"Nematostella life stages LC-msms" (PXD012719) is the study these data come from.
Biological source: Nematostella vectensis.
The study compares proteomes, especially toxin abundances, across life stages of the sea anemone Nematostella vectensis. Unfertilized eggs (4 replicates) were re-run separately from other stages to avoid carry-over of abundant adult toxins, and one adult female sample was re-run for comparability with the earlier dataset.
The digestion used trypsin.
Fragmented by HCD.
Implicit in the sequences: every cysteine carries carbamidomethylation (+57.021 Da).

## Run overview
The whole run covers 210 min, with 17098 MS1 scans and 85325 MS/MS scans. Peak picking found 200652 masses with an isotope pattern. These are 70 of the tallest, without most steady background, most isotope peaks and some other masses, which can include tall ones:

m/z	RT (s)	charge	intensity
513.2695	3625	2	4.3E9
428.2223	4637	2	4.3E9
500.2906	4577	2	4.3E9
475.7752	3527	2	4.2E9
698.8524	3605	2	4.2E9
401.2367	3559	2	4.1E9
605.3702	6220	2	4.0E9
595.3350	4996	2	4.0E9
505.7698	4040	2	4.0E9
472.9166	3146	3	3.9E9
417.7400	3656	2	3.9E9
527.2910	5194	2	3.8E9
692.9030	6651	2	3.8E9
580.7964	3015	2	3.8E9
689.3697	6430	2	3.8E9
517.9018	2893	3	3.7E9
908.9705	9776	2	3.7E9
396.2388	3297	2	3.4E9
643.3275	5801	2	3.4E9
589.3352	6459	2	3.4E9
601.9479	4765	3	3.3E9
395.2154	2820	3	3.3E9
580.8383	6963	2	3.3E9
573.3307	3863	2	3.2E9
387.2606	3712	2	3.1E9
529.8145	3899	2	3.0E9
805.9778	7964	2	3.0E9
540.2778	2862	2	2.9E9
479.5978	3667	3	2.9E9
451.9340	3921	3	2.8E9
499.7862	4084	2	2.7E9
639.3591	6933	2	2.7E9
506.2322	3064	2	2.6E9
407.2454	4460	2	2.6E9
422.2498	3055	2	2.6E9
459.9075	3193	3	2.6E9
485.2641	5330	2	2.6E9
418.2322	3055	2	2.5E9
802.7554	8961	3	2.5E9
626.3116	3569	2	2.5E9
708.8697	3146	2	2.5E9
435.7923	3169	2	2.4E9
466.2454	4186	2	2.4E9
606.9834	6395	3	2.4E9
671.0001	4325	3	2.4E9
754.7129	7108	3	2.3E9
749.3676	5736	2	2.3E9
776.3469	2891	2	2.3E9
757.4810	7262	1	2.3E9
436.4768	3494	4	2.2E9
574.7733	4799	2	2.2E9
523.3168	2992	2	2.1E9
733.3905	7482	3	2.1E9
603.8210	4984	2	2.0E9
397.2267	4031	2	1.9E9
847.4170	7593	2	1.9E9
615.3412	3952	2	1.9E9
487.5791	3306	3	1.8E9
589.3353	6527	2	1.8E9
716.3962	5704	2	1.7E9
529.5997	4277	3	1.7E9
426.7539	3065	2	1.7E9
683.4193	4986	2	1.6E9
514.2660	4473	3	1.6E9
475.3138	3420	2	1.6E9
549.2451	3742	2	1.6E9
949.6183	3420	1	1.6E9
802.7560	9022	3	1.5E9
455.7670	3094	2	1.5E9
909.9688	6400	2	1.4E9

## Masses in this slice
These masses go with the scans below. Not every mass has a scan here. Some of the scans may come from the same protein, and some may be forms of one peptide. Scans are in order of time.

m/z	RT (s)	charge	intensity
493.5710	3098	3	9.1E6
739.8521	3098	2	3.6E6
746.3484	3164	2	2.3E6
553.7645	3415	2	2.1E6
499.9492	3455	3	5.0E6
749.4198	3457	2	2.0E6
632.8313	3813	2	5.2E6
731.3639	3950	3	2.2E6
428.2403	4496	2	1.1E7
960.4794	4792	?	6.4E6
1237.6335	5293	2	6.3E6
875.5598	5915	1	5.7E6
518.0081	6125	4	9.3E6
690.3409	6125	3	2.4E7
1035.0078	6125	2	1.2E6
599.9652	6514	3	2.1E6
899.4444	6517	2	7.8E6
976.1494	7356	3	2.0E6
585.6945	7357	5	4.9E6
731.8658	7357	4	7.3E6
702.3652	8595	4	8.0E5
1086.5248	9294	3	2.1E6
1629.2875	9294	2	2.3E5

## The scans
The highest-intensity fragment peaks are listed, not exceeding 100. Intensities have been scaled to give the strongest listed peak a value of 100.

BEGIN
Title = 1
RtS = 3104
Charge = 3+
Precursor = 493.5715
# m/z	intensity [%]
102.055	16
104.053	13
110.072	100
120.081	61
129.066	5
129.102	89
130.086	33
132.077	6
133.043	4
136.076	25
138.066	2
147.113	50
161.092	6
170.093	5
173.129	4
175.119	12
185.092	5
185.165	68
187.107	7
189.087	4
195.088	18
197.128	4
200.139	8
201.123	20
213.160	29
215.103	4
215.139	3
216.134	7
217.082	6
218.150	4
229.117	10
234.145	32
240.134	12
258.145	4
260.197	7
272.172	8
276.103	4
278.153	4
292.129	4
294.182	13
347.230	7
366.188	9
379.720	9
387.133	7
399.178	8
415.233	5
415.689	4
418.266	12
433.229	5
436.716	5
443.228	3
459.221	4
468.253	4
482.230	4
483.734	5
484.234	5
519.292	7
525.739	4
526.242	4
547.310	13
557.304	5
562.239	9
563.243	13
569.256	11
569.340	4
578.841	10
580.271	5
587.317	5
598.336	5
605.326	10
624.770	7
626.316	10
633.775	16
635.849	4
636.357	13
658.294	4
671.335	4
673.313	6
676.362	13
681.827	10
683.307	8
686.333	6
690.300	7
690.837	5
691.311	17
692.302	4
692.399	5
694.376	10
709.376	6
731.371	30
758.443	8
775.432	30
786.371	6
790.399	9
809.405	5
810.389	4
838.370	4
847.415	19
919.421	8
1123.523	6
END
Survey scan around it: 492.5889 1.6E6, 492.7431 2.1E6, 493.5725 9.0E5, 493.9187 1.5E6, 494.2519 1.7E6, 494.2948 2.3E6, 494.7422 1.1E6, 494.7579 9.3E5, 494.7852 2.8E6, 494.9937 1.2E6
Candidate sequences:
#1 IVESMGMPDKSER (0.99)
Assignments: 102.055 [imm. E] | 104.053 [imm. M] | 175.119 [y1+] | 185.165 [a2+] | 213.160 [b2+] | 366.188 [y6++] | 519.292 [y4+] | 525.739 [y9++] | 526.242 [y9++ isotope] | 569.256 [y10++] | 624.770 [y11-H2O++] | 633.775 [y11++] | 683.307 [y12++] | 731.371 [y6+] | 919.421 [y8+]

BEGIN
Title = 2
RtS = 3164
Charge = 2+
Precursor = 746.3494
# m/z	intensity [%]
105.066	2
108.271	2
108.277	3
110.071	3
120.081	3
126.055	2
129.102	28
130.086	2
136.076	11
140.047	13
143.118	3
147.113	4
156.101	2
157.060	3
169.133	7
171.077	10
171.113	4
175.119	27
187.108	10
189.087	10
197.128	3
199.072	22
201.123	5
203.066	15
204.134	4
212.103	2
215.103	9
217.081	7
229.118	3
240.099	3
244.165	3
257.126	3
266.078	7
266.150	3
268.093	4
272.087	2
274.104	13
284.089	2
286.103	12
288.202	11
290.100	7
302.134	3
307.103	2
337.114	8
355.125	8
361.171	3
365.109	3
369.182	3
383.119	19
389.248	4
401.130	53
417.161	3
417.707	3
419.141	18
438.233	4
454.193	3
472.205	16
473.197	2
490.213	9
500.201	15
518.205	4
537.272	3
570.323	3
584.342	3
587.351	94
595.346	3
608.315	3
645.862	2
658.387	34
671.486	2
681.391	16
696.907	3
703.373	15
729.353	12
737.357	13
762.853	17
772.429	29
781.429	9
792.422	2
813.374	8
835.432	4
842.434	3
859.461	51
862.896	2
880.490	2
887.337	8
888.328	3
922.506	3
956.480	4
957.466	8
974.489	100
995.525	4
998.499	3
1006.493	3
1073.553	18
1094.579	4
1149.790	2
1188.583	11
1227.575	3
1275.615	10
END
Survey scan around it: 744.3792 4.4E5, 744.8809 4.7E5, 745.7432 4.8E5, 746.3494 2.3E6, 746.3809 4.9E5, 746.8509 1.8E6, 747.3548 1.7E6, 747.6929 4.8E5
Candidate sequences:
#1 ESSDVDSNAPTTLR (0.99)
Assignments: 175.119 [y1+] | 187.108 [int. DV-CO] | 189.087 [a2+] | 199.072 [b2-H2O+] | 203.066 [int. SD] | 215.103 [int. DV] | 217.081 [b2+] | 272.087 [int. SSD-H2O] | 286.103 [b3-H2O+] | 288.202 [y2+] | 290.100 [int. SSD] | 302.134 [int. SDV] | 389.248 [y3+] | 401.130 [b4-H2O+] | 417.161 [int. SDVD] | 419.141 [b4+] | 490.213 [a5+] | 500.201 [b5-H2O+] | 518.205 [b5+] | 570.323 [y5-NH3+] | 587.351 [y5+] | 658.387 [y6+] | 772.429 [y7+] | 842.434 [y8-NH3+] | 859.461 [y8+] | 887.337 [b9-H2O+] | 888.328 [b9-NH3+] | 956.480 [y9-H2O+] | 957.466 [y9-NH3+] | 974.489 [y9+] | 1073.553 [y10+] | 1188.583 [y11+] | 1275.615 [y12+]

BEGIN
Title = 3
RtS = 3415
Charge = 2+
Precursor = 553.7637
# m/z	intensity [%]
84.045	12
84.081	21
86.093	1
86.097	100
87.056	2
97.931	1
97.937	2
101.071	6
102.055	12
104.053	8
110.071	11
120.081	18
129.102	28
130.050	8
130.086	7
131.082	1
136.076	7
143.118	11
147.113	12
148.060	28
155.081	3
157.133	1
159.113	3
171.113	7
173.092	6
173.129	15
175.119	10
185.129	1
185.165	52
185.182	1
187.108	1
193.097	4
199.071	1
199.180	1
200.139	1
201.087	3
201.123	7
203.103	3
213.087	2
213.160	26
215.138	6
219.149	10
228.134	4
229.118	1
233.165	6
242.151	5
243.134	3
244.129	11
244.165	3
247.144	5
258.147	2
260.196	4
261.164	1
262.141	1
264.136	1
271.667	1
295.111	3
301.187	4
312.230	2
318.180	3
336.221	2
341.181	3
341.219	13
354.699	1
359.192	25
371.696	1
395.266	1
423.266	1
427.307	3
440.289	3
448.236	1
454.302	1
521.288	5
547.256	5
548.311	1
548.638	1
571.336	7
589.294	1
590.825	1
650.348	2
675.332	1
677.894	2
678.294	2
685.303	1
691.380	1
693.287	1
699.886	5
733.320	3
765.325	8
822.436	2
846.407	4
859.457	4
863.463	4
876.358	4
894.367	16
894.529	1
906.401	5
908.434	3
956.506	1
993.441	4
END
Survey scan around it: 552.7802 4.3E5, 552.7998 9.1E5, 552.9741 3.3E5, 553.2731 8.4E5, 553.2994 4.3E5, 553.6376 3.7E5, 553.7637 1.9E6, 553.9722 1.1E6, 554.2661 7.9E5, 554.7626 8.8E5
Compared with scan 1, the neutral mass is about 372.18 Da lighter. The peaks in common include that scan's b2+. Shifted by that mass: that scan's y4+ to 147.113 (y1+ here), y6+ to 359.192 (y3+ here).
Candidate sequences:
#1 IVESMGMPDK (0.99)
Assignments: 84.045 [imm. E-H2O] | 84.081 [imm. K-NH3] | 86.097 [imm. L/I] | 102.055 [imm. E] | 104.053 [imm. M] | 129.102 [y1-H2O+] | 130.086 [y1-NH3+] | 147.113 [y1+] | 185.165 [a2+] | 201.123 [int. VE-CO] | 213.087 [int. PD] | 213.160 [b2+] | 229.118 [int. VE] | 244.129 [y2-H2O+] | 262.141 [y2+] | 341.181 [y3-H2O+] | 359.192 [y3+] | 547.256 [y5+] | 678.294 [y6+] | 765.325 [y7+] | 876.358 [y8-H2O+] | 894.367 [y8+] | 993.441 [y9+]

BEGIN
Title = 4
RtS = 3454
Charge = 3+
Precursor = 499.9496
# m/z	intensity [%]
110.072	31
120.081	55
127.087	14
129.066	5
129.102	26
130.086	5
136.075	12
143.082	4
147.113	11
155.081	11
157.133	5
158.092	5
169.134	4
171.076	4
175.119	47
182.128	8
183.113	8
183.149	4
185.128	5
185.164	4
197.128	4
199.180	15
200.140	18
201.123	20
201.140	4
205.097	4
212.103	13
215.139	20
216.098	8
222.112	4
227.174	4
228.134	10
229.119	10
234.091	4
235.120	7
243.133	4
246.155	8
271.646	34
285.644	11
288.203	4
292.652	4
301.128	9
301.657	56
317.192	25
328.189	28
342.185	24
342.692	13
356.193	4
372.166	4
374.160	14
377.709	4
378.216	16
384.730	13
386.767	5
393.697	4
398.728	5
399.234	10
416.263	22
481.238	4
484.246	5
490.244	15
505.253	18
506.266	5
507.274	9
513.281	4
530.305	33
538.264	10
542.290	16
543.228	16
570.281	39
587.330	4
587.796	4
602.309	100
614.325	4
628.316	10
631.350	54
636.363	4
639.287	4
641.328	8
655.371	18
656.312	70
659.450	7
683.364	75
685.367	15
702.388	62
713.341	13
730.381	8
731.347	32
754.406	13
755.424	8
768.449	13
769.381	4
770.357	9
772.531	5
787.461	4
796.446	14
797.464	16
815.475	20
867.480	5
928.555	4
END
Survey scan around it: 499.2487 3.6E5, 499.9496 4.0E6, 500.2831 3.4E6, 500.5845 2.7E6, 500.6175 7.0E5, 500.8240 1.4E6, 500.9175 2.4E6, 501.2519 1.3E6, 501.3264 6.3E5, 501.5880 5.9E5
Candidate sequences:
#1 GRCPVLIATNVAAR (0.99)
Assignments: 158.092 [y1-NH3+] | 175.119 [y1+] | 246.155 [y2+] | 285.644 [b5++] | 317.192 [y3+] | 342.185 [b6++] | 342.692 [y7-H2O++] | 356.193 [int. NVAA] | 374.160 [b3+] | 398.728 [b7++] | 399.234 [y4-NH3+] | 416.263 [y4+] | 513.281 [y5-NH3+] | 530.305 [y5+] | 570.281 [b5+] | 614.325 [y6-NH3+] | 631.350 [y6+] | 655.371 [a6+] | 683.364 [b6+] | 685.367 [y7-NH3+] | 702.388 [y7+] | 768.449 [a7+] | 796.446 [b7+] | 797.464 [y8-H2O+] | 815.475 [y8+] | 867.480 [b8+] | 928.555 [y9+]

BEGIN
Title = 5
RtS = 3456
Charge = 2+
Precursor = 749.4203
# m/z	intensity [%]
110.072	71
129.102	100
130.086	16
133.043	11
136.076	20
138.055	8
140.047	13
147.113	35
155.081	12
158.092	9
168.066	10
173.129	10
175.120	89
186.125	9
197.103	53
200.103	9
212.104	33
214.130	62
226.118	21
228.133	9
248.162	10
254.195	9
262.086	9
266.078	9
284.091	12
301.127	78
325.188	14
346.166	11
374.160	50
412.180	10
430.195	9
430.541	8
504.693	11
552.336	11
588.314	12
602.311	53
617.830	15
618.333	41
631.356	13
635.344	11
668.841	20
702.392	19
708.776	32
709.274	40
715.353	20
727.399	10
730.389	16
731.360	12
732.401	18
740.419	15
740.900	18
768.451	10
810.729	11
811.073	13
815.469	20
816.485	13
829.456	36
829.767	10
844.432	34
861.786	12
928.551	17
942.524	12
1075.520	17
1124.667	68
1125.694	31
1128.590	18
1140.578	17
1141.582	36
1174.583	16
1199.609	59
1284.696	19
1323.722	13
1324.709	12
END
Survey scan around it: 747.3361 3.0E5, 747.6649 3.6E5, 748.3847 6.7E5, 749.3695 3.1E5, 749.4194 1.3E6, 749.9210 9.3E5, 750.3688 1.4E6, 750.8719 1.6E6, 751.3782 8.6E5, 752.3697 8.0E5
Same neutral mass as scan 4, at another charge and at about the same time. Shared peaks include scan 4's b3+, y1+, y6+, y7+, y8+ and y9+.
Candidate sequences:
#1 GRCPVLIATNVAAR (0.99)
Assignments: 133.043 [imm. C(cam)] | 158.092 [y1-NH3+] | 175.120 [y1+] | 197.103 [b2-NH3+] | 214.130 [b2+] | 346.166 [a3+] | 374.160 [b3+] | 617.830 [b12-H2O++] | 618.333 [b12-NH3++] | 631.356 [y6+] | 702.392 [y7+] | 740.419 [p-H2O++] | 740.900 [p-NH3++] | 815.469 [y8+] | 928.551 [y9+] | 1124.667 [y11+] | 1284.696 [y12+] | 1323.722 [b13+]

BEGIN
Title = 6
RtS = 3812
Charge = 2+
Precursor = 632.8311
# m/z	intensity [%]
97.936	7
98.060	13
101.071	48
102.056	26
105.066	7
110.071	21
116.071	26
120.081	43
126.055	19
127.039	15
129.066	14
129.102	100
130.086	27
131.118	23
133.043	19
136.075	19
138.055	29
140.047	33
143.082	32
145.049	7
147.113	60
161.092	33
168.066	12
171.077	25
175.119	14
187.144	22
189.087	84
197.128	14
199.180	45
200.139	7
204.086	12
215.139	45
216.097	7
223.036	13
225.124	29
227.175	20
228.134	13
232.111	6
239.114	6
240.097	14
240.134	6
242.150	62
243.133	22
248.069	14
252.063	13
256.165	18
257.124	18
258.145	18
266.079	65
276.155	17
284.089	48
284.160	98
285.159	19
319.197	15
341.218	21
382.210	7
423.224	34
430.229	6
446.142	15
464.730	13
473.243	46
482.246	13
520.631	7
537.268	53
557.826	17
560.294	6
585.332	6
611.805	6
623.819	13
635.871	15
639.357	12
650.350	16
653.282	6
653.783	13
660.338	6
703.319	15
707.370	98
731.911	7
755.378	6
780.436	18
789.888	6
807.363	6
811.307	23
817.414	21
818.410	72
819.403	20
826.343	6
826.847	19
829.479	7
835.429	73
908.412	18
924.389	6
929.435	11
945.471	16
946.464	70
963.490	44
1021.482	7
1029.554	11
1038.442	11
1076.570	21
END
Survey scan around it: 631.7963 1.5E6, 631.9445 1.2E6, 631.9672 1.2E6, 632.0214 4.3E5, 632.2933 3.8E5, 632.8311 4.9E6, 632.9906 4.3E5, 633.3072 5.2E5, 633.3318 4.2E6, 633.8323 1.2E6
Candidate sequences:
#1 STIQQGINFEK (0.99)
Assignments: 101.071 [imm. Q] | 102.056 [imm. E] | 120.081 [imm. F] | 129.102 [y1-H2O+] | 130.086 [y1-NH3+] | 147.113 [y1+] | 161.092 [a2+] | 171.077 [b2-H2O+] | 187.144 [int. TI-CO] | 189.087 [b2+] | 197.128 [int. TI-H2O] | 200.139 [int. IN-CO] | 215.139 [int. TI] | 228.134 [int. IN] | 242.150 [int. IQ] | 257.124 [int. QQ] | 258.145 [y2-H2O+] | 276.155 [y2+] | 284.160 [b3-H2O+] | 423.224 [y3+] | 430.229 [b4+] | 473.243 [y8-H2O++] | 482.246 [y8++] | 537.268 [y4+] | 623.819 [p-H2O++] | 650.350 [y5+] | 707.370 [y6+] | 817.414 [y7-H2O+] | 818.410 [y7-NH3+] | 835.429 [y7+] | 945.471 [y8-H2O+] | 946.464 [y8-NH3+] | 963.490 [y8+] | 1076.570 [y9+]

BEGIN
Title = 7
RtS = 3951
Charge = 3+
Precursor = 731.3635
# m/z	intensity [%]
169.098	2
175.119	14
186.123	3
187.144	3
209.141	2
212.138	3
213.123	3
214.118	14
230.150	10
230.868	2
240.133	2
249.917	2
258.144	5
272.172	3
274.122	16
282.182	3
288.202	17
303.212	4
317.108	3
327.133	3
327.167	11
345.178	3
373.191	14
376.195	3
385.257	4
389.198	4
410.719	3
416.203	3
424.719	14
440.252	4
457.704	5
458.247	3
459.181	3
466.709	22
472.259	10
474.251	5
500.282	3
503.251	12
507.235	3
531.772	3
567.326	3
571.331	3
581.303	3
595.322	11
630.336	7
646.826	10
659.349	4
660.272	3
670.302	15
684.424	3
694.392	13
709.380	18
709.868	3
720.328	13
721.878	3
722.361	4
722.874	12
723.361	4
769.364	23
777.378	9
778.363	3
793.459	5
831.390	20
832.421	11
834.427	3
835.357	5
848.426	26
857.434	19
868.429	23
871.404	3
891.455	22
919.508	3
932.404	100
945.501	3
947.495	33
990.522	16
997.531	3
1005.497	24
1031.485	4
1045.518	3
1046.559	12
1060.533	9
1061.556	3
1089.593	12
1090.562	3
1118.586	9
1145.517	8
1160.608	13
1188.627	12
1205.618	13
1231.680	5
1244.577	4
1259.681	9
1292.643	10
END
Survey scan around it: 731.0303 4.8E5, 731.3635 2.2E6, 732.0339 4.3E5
Candidate sequences:
#1 LRTEYNAVVNVPDTNSNER as its M+1 isotope (0.99)
Assignments: 175.119 [y1+] | 186.123 [b3++] | 389.198 [b6++] | 416.203 [b7-NH3++] | 424.719 [b7++] | 457.704 [y8-H2O++] | 466.709 [y8++] | 474.251 [b8++] | 500.282 [b4+] | 507.235 [y9-H2O++] | 630.336 [b11++] | 720.328 [y6+] | 777.378 [b6+] | 831.390 [b7-NH3+] | 835.357 [y7+] | 848.426 [b7+] | 932.404 [y8+] | 947.495 [b8+] | 1031.485 [y9+] | 1046.559 [b9+] | 1145.517 [y10+] | 1160.608 [b10+] | 1231.680 [a11+] | 1244.577 [y11+] | 1259.681 [b11+]

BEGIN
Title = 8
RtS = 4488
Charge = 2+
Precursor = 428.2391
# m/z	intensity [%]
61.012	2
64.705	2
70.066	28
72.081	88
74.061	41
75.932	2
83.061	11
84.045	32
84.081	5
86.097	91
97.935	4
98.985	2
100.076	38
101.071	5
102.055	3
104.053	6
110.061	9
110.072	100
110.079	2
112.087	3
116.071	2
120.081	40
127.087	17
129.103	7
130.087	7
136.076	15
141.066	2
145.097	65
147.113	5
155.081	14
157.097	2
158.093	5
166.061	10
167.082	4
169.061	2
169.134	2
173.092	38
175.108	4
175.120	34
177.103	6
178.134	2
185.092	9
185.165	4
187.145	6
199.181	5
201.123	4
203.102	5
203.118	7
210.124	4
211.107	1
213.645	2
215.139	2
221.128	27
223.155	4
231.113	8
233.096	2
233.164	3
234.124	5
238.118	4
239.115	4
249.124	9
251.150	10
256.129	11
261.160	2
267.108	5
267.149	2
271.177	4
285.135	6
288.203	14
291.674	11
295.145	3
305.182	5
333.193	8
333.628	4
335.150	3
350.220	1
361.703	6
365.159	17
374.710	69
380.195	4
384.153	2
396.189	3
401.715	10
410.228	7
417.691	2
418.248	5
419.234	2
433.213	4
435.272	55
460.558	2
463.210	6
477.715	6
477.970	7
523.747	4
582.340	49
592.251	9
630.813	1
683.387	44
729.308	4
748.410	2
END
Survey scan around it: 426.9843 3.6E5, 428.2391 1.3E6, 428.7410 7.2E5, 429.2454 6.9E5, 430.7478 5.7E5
Candidate sequences:
#1 ATTFFLR (0.98)
Assignments: 74.061 [imm. T] | 86.097 [imm. L/I] | 112.087 [imm. R-NH3] | 120.081 [imm. F] | 145.097 [a2+] | 155.081 [b2-H2O+] | 158.093 [y1-NH3+] | 173.092 [b2+] | 175.120 [y1+] | 256.129 [b3-H2O+] | 271.177 [y2-NH3+] | 288.203 [y2+] | 291.674 [y4++] | 333.193 [y5-H2O++] | 396.189 [int. TFF] | 418.248 [y3-NH3+] | 419.234 [p-H2O++] | 435.272 [y3+] | 582.340 [y4+] | 683.387 [y5+]

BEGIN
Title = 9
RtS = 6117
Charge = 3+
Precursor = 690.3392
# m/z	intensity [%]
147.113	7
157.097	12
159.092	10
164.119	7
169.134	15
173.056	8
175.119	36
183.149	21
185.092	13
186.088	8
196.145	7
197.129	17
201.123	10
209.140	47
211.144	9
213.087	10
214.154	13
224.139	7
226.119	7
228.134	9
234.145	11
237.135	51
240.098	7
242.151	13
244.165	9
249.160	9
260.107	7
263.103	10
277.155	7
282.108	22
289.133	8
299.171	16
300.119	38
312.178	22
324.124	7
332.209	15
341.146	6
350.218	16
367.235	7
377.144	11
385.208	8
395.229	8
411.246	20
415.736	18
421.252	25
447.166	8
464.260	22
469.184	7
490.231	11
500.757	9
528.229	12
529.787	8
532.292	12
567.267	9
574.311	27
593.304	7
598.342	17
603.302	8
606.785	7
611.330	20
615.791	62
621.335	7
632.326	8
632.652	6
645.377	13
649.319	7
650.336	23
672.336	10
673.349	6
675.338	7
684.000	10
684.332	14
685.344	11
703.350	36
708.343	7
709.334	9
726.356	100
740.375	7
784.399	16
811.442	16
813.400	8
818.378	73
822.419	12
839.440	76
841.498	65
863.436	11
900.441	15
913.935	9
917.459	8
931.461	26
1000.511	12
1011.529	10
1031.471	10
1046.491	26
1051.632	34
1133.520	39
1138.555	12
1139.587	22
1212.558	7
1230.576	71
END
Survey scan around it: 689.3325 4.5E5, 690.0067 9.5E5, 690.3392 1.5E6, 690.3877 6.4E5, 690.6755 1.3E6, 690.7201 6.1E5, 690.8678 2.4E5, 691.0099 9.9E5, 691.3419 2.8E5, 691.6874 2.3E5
Candidate sequences:
#1 HVINFDLPSDIDEYVHR (0.99)
Assignments: 157.097 [int. PS-CO] | 175.119 [y1+] | 183.149 [int. LP-CO] | 185.092 [int. PS] | 209.140 [a2+] | 211.144 [int. LP] | 228.134 [int. IN] | 237.135 [b2+] | 263.103 [int. FD] | 282.108 [int. PSD-H2O] | 300.119 [int. PSD] | 312.178 [y2+] | 332.209 [b3-H2O+] | 350.218 [b3+] | 377.144 [int. NFD] | 411.246 [y3+] | 464.260 [b4+] | 490.231 [int. INFD] | 528.229 [int. PSDID] | 567.267 [y9++] | 574.311 [y4+] | 606.785 [y10-H2O++] | 611.330 [b5+] | 615.791 [y10++] | 672.336 [y11++] | 684.332 [p-H2O+++] | 685.344 [y5-H2O+] | 703.350 [y5+] | 708.343 [b6-H2O+] | 709.334 [b6-NH3+] | 726.356 [b6+] | 811.442 [a7+] | 818.378 [y6+] | 822.419 [b7-NH3+] | 839.440 [b7+] | 931.461 [y7+] | 1046.491 [y8+] | 1133.520 [y9+] | 1138.555 [b10+] | 1212.558 [y10-H2O+] | 1230.576 [y10+]
Likely co-fragmented peptide: QGLLFTEQTPIPVLCKPK [z=3] - 147.113 [y1+] | 186.088 [b2+] | 244.165 [y2+] | 299.171 [b3+] | 532.292 [y4+] | 645.377 [y5+] | 841.498 [y7+] | 1051.632 [y9+]

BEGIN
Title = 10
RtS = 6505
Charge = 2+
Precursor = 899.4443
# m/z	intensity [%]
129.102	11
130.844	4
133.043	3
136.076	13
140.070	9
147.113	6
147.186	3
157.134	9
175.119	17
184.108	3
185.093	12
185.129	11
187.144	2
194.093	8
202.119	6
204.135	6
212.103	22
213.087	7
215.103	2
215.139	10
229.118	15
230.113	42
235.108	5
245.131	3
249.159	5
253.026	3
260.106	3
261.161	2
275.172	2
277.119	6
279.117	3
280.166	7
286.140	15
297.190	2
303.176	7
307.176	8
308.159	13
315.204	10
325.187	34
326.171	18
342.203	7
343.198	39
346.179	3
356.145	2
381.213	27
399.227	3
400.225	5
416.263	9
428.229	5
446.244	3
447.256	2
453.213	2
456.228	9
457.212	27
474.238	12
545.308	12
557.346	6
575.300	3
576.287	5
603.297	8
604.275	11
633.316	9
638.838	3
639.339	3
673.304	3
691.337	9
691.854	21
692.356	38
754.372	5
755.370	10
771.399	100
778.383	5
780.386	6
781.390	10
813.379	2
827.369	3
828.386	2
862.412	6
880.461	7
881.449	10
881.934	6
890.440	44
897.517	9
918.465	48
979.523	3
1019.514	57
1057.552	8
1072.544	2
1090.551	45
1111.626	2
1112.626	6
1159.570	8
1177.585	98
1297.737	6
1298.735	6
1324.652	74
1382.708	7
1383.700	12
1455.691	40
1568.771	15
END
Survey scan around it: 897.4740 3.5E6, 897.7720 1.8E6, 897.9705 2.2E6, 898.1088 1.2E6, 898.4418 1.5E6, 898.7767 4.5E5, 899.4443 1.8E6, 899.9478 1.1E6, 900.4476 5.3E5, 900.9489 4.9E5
Candidate sequences:
#1 QTLMFSATFPEEIQR (0.99)
Assignments: 175.119 [y1+] | 187.144 [int. TL-CO] | 202.119 [a2+] | 212.103 [b2-H2O+] | 213.087 [b2-NH3+] | 215.139 [int. TL] | 230.113 [b2+] | 235.108 [int. FS] | 245.131 [int. LM] | 279.117 [int. MF] | 303.176 [y2+] | 315.204 [a3+] | 325.187 [b3-H2O+] | 326.171 [b3-NH3+] | 343.198 [b3+] | 346.179 [int. TLM] | 356.145 [int. PEE] | 416.263 [y3+] | 446.244 [a4+] | 456.228 [b4-H2O+] | 457.212 [b4-NH3+] | 474.238 [b4+] | 545.308 [y4+] | 603.297 [b5-H2O+] | 604.275 [b5-NH3+] | 754.372 [y6-NH3+] | 771.399 [y6+] | 862.412 [b8-H2O+] | 890.440 [p-H2O++] | 918.465 [y7+] | 1019.514 [y8+] | 1072.544 [y9-H2O+] | 1090.551 [y9+] | 1159.570 [y10-H2O+] | 1177.585 [y10+] | 1324.652 [y11+] | 1455.691 [y12+] | 1568.771 [y13+]

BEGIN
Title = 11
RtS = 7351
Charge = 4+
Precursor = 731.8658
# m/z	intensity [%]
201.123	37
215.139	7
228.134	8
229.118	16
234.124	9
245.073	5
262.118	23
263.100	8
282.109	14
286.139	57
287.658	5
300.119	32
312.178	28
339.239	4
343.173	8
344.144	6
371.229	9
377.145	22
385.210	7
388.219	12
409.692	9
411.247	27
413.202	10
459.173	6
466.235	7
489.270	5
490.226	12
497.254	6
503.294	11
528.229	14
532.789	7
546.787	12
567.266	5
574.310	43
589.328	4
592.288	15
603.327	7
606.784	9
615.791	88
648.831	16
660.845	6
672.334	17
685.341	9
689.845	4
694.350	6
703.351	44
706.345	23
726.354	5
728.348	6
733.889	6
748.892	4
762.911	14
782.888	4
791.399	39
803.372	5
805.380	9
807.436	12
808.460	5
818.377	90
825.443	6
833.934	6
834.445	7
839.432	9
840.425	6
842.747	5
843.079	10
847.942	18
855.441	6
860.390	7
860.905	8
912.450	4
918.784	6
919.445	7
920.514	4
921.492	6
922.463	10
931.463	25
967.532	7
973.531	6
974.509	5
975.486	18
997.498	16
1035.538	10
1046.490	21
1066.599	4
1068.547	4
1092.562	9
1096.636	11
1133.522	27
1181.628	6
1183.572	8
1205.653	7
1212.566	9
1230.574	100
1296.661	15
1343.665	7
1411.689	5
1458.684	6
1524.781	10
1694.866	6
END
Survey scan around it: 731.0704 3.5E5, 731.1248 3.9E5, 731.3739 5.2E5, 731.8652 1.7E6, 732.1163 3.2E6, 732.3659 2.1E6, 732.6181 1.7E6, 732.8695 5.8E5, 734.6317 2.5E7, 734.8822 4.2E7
Relative to scan 9, the neutral mass is about 855.44 Da heavier. The peaks in common include scan 9's y6+, y7+, y8+, y9+, y9++, y10+, y10++ and y11++. Moved by the same mass: scan 9's b2+ to 1092.562 (b10+ here), b3+ to 1205.653 (b11+ here), b7+ to 1694.866 (b15+ here).
Candidate sequences:
#1 GLDIDDVKHVINFDLPSDIDEYVHR (0.99)
Assignments: 201.123 [int. LD-CO] | 228.134 [int. IN] | 229.118 [int. LD] | 234.124 [int. NF-CO] | 262.118 [int. NF] | 263.100 [int. FD] | 282.109 [int. PSD-H2O] | 286.139 [b3+] | 287.658 [y4++] | 300.119 [int. PSD] | 312.178 [y2+] | 343.173 [y5-H2O++] | 344.144 [int. DID] | 377.145 [int. NFD] | 409.692 [y6++] | 411.247 [y3+] | 413.202 [int. DLPS] | 459.173 [int. DIDD] | 466.235 [y7++] | 490.226 [int. INFD] | 497.254 [b9++] | 528.229 [int. PSDID] | 546.787 [b10++] | 567.266 [y9++] | 574.310 [y4+] | 603.327 [b11++] | 606.784 [y10-H2O++] | 615.791 [y10++] | 672.334 [y11++] | 685.341 [y5-H2O+] | 703.351 [y5+] | 728.348 [b7+] | 733.889 [b13++] | 782.888 [b14-NH3++] | 791.399 [b14++] | 818.377 [y6+] | 839.432 [b15-NH3++] | 842.747 [y21+++] | 843.079 [y21+++ isotope] | 847.942 [b15++] | 918.784 [y23+++] | 931.463 [y7+] | 975.486 [b9-H2O+] | 997.498 [b18++] | 1046.490 [y8+] | 1092.562 [b10+] | 1133.522 [y9+] | 1205.653 [b11+] | 1212.566 [y10-H2O+] | 1230.574 [y10+] | 1343.665 [y11+] | 1458.684 [y12+] | 1694.866 [b15+]

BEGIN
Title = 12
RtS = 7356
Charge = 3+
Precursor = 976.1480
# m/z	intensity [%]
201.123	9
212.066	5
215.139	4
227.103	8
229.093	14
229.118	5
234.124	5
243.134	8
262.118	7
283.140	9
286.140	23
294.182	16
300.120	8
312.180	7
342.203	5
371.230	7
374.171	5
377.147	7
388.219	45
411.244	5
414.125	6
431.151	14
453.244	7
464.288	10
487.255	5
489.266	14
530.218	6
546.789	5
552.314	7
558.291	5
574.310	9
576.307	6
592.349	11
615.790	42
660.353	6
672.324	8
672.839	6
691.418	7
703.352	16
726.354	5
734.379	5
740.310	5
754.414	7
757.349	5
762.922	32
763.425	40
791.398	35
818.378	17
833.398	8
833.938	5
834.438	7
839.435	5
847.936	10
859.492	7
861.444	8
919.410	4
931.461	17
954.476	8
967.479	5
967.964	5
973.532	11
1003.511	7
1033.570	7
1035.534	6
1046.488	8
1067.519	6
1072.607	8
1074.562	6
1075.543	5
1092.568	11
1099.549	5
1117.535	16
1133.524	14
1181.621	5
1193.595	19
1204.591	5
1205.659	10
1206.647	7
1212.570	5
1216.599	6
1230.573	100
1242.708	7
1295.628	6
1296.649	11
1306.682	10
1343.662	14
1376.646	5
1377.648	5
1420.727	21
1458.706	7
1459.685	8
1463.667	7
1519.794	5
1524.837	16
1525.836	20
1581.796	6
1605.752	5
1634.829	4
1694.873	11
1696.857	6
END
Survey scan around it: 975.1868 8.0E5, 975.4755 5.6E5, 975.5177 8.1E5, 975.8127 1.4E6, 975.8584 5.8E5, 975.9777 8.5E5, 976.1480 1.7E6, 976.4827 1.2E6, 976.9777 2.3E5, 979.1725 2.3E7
Candidate sequences:
#1 GLDIDDVKHVINFDLPSDIDEYVHR as its M+2 isotope (0.99)
Assignments: 286.140 [b3+] | 300.120 [int. PSD] | 312.180 [y2+] | 342.203 [int. LDI] | 377.147 [int. NFD] | 411.244 [y3+] | 546.789 [b10++] | 574.310 [y4+] | 615.790 [y10++] | 660.353 [b12++] | 672.324 [y11++] | 703.352 [y5+] | 791.398 [b14++] | 818.378 [y6+] | 839.435 [b15-NH3++] | 847.936 [b15++] | 931.461 [y7+] | 1046.488 [y8+] | 1074.562 [b10-H2O+] | 1075.543 [b10-NH3+] | 1092.568 [b10+] | 1133.524 [y9+] | 1205.659 [b11+] | 1212.570 [y10-H2O+] | 1230.573 [y10+] | 1343.662 [y11+] | 1581.796 [b14+] | 1605.752 [y13+] | 1694.873 [b15+]

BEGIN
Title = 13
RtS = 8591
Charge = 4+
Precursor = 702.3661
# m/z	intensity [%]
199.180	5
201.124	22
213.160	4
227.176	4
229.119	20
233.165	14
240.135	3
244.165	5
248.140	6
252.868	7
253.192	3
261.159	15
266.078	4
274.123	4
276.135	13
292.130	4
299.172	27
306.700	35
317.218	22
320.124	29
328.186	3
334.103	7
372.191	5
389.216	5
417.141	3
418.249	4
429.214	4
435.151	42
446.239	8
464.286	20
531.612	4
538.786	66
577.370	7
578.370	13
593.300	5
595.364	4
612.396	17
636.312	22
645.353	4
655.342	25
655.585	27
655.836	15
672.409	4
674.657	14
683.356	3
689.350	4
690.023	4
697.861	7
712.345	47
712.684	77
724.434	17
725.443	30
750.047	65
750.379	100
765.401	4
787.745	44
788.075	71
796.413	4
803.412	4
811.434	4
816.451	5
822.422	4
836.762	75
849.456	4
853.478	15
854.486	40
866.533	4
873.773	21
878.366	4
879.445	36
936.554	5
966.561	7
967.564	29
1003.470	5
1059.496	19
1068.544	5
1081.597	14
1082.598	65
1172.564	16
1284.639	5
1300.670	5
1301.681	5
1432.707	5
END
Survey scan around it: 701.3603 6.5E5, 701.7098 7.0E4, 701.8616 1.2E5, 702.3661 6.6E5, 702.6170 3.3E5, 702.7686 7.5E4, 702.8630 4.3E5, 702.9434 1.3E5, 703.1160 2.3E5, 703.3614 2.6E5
Candidate sequences:
#1 GLQFLILDEADRMLDMGFEPAIRR (0.90)
Assignments: 299.172 [b3+] | 306.700 [y5++] | 389.216 [int. LQF] | 429.214 [b4-NH3+] | 446.239 [b4+] | 538.786 [y9++] | 593.300 [y15+++] | 595.364 [y5-NH3+] | 612.396 [y5+] | 636.312 [y16+++] | 672.409 [b6+] | 674.657 [y17+++] | 697.861 [p-H2O++++] | 712.345 [y18+++] | 712.684 [y18+++ isotope] | 750.047 [y19+++] | 750.379 [y19+++ isotope] | 787.745 [y20+++] | 788.075 [y20+++ isotope] | 796.413 [y13++] | 836.762 [y21+++] | 879.445 [y22+++] | 1082.598 [b10-H2O+]

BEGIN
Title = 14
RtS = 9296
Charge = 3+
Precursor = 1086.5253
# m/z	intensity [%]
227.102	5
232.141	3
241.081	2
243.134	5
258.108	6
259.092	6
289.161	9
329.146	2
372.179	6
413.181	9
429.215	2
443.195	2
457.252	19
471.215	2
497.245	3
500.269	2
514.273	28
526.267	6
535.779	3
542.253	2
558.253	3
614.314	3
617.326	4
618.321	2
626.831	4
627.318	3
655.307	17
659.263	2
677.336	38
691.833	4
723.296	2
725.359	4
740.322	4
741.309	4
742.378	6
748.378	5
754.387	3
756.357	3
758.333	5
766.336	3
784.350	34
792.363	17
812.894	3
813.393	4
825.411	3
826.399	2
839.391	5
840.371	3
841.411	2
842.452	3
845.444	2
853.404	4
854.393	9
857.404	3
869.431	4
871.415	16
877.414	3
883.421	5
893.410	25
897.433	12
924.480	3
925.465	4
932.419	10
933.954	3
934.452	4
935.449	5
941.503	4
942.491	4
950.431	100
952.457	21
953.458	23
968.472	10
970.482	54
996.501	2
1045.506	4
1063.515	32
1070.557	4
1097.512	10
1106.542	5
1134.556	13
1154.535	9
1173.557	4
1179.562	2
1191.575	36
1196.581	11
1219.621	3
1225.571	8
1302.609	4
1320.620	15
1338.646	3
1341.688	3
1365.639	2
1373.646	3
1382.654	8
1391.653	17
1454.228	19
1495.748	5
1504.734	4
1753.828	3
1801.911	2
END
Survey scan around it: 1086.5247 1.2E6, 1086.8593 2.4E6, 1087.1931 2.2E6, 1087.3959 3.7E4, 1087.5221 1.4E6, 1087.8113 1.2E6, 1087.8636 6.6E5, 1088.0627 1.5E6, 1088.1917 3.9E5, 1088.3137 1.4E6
Candidate sequences:
#1 VLSEANQEVPEWLEEIAEGAIGTDYGPAGGR (0.99)
Assignments: 227.102 [int. PE] | 232.141 [y2+] | 241.081 [int. EE-H2O] | 243.134 [int. LE] | 258.108 [int. QE] | 259.092 [int. EE] | 289.161 [y3+] | 329.146 [int. AEGA] | 372.179 [int. LEE] | 413.181 [int. PEW] | 429.215 [int. EWL] | 457.252 [y5+] | 497.245 [y6-NH3+] | 500.269 [b5+] | 514.273 [y6+] | 526.267 [int. PEWL] | 558.253 [int. EWLE] | 614.314 [b6+] | 655.307 [int. PEWLE] | 677.336 [y7+] | 742.378 [b7+] | 784.350 [int. PEWLEE] | 792.363 [y8+] | 853.404 [b8-H2O+] | 854.393 [b8-NH3+] | 871.415 [b8+] | 893.410 [y9+] | 932.419 [y10-H2O+] | 942.491 [a9+] | 950.431 [y10+] | 953.458 [b9-NH3+] | 970.482 [b9+] | 1045.506 [y11-H2O+] | 1063.515 [y11+] | 1134.556 [y12+] | 1173.557 [y13-H2O+] | 1179.562 [b11-NH3+] | 1191.575 [y13+] | 1196.581 [b11+] | 1302.609 [y14-H2O+] | 1320.620 [y14+] | 1365.639 [b12-NH3+] | 1373.646 [y15-H2O+] | 1382.654 [b12+] | 1391.653 [y15+] | 1495.748 [b13+] | 1504.734 [y16+] | 1753.828 [b15+]

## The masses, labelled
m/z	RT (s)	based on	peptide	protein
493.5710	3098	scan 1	IVESMGMPDKSER	RNA helicase (A7T8H9)
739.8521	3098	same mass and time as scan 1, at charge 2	IVESMGMPDKSER	RNA helicase (A7T8H9)
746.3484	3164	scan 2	ESSDVDSNAPTTLR	K Homology domain-containing protein (A7SGC0)
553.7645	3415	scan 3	IVESMGMPDK	RNA helicase (A7T8H9)
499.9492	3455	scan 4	GRCPVLIATNVAAR	RNA helicase (A7T8H9)
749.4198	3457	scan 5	GRCPVLIATNVAAR	RNA helicase (A7T8H9)
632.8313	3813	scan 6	STIQQGINFEK	RNA helicase (A7T8H9)
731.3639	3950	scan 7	LRTEYNAVVNVPDTNSNER as its M+1 isotope	K Homology domain-containing protein (A7SGC0)
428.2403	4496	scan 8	ATTFFLR	RNA helicase (A7T8H9)
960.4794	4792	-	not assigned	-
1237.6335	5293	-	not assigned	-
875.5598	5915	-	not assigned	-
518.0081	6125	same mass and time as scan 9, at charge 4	HVINFDLPSDIDEYVHR	RNA helicase (A7T8H9)
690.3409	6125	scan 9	HVINFDLPSDIDEYVHR	RNA helicase (A7T8H9)
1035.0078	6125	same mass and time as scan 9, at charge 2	HVINFDLPSDIDEYVHR	RNA helicase (A7T8H9)
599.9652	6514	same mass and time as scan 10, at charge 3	QTLMFSATFPEEIQR	RNA helicase (A7T8H9)
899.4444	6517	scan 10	QTLMFSATFPEEIQR	RNA helicase (A7T8H9)
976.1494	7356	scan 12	GLDIDDVKHVINFDLPSDIDEYVHR as its M+2 isotope	RNA helicase (A7T8H9)
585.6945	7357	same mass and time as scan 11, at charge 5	GLDIDDVKHVINFDLPSDIDEYVHR	RNA helicase (A7T8H9)
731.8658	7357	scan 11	GLDIDDVKHVINFDLPSDIDEYVHR	RNA helicase (A7T8H9)
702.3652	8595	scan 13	GLQFLILDEADRMLDMGFEPAIRR	RNA helicase (A7T8H9)
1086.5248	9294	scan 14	VLSEANQEVPEWLEEIAEGAIGTDYGPAGGR	RNA helicase (A7T8H9)
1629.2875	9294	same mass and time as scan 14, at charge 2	VLSEANQEVPEWLEEIAEGAIGTDYGPAGGR	RNA helicase (A7T8H9)

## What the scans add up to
- Scans 1, 3, 4, 5, 6, 8, 9, 10, 11, 12, 13 and 14: 10 peptides of RNA helicase (NEMVEDRAFT_v1g782, A7T8H9). These scans cover residues 194-204, 370-421, 517-555, 568-574 and 587-617 of its 624 residues.
- Scans 2 and 7: 2 peptides of K Homology domain-containing protein (NEMVEDRAFT_v1g170326, A7SGC0). These scans cover residues 43-56 and 78-96 of its 419 residues.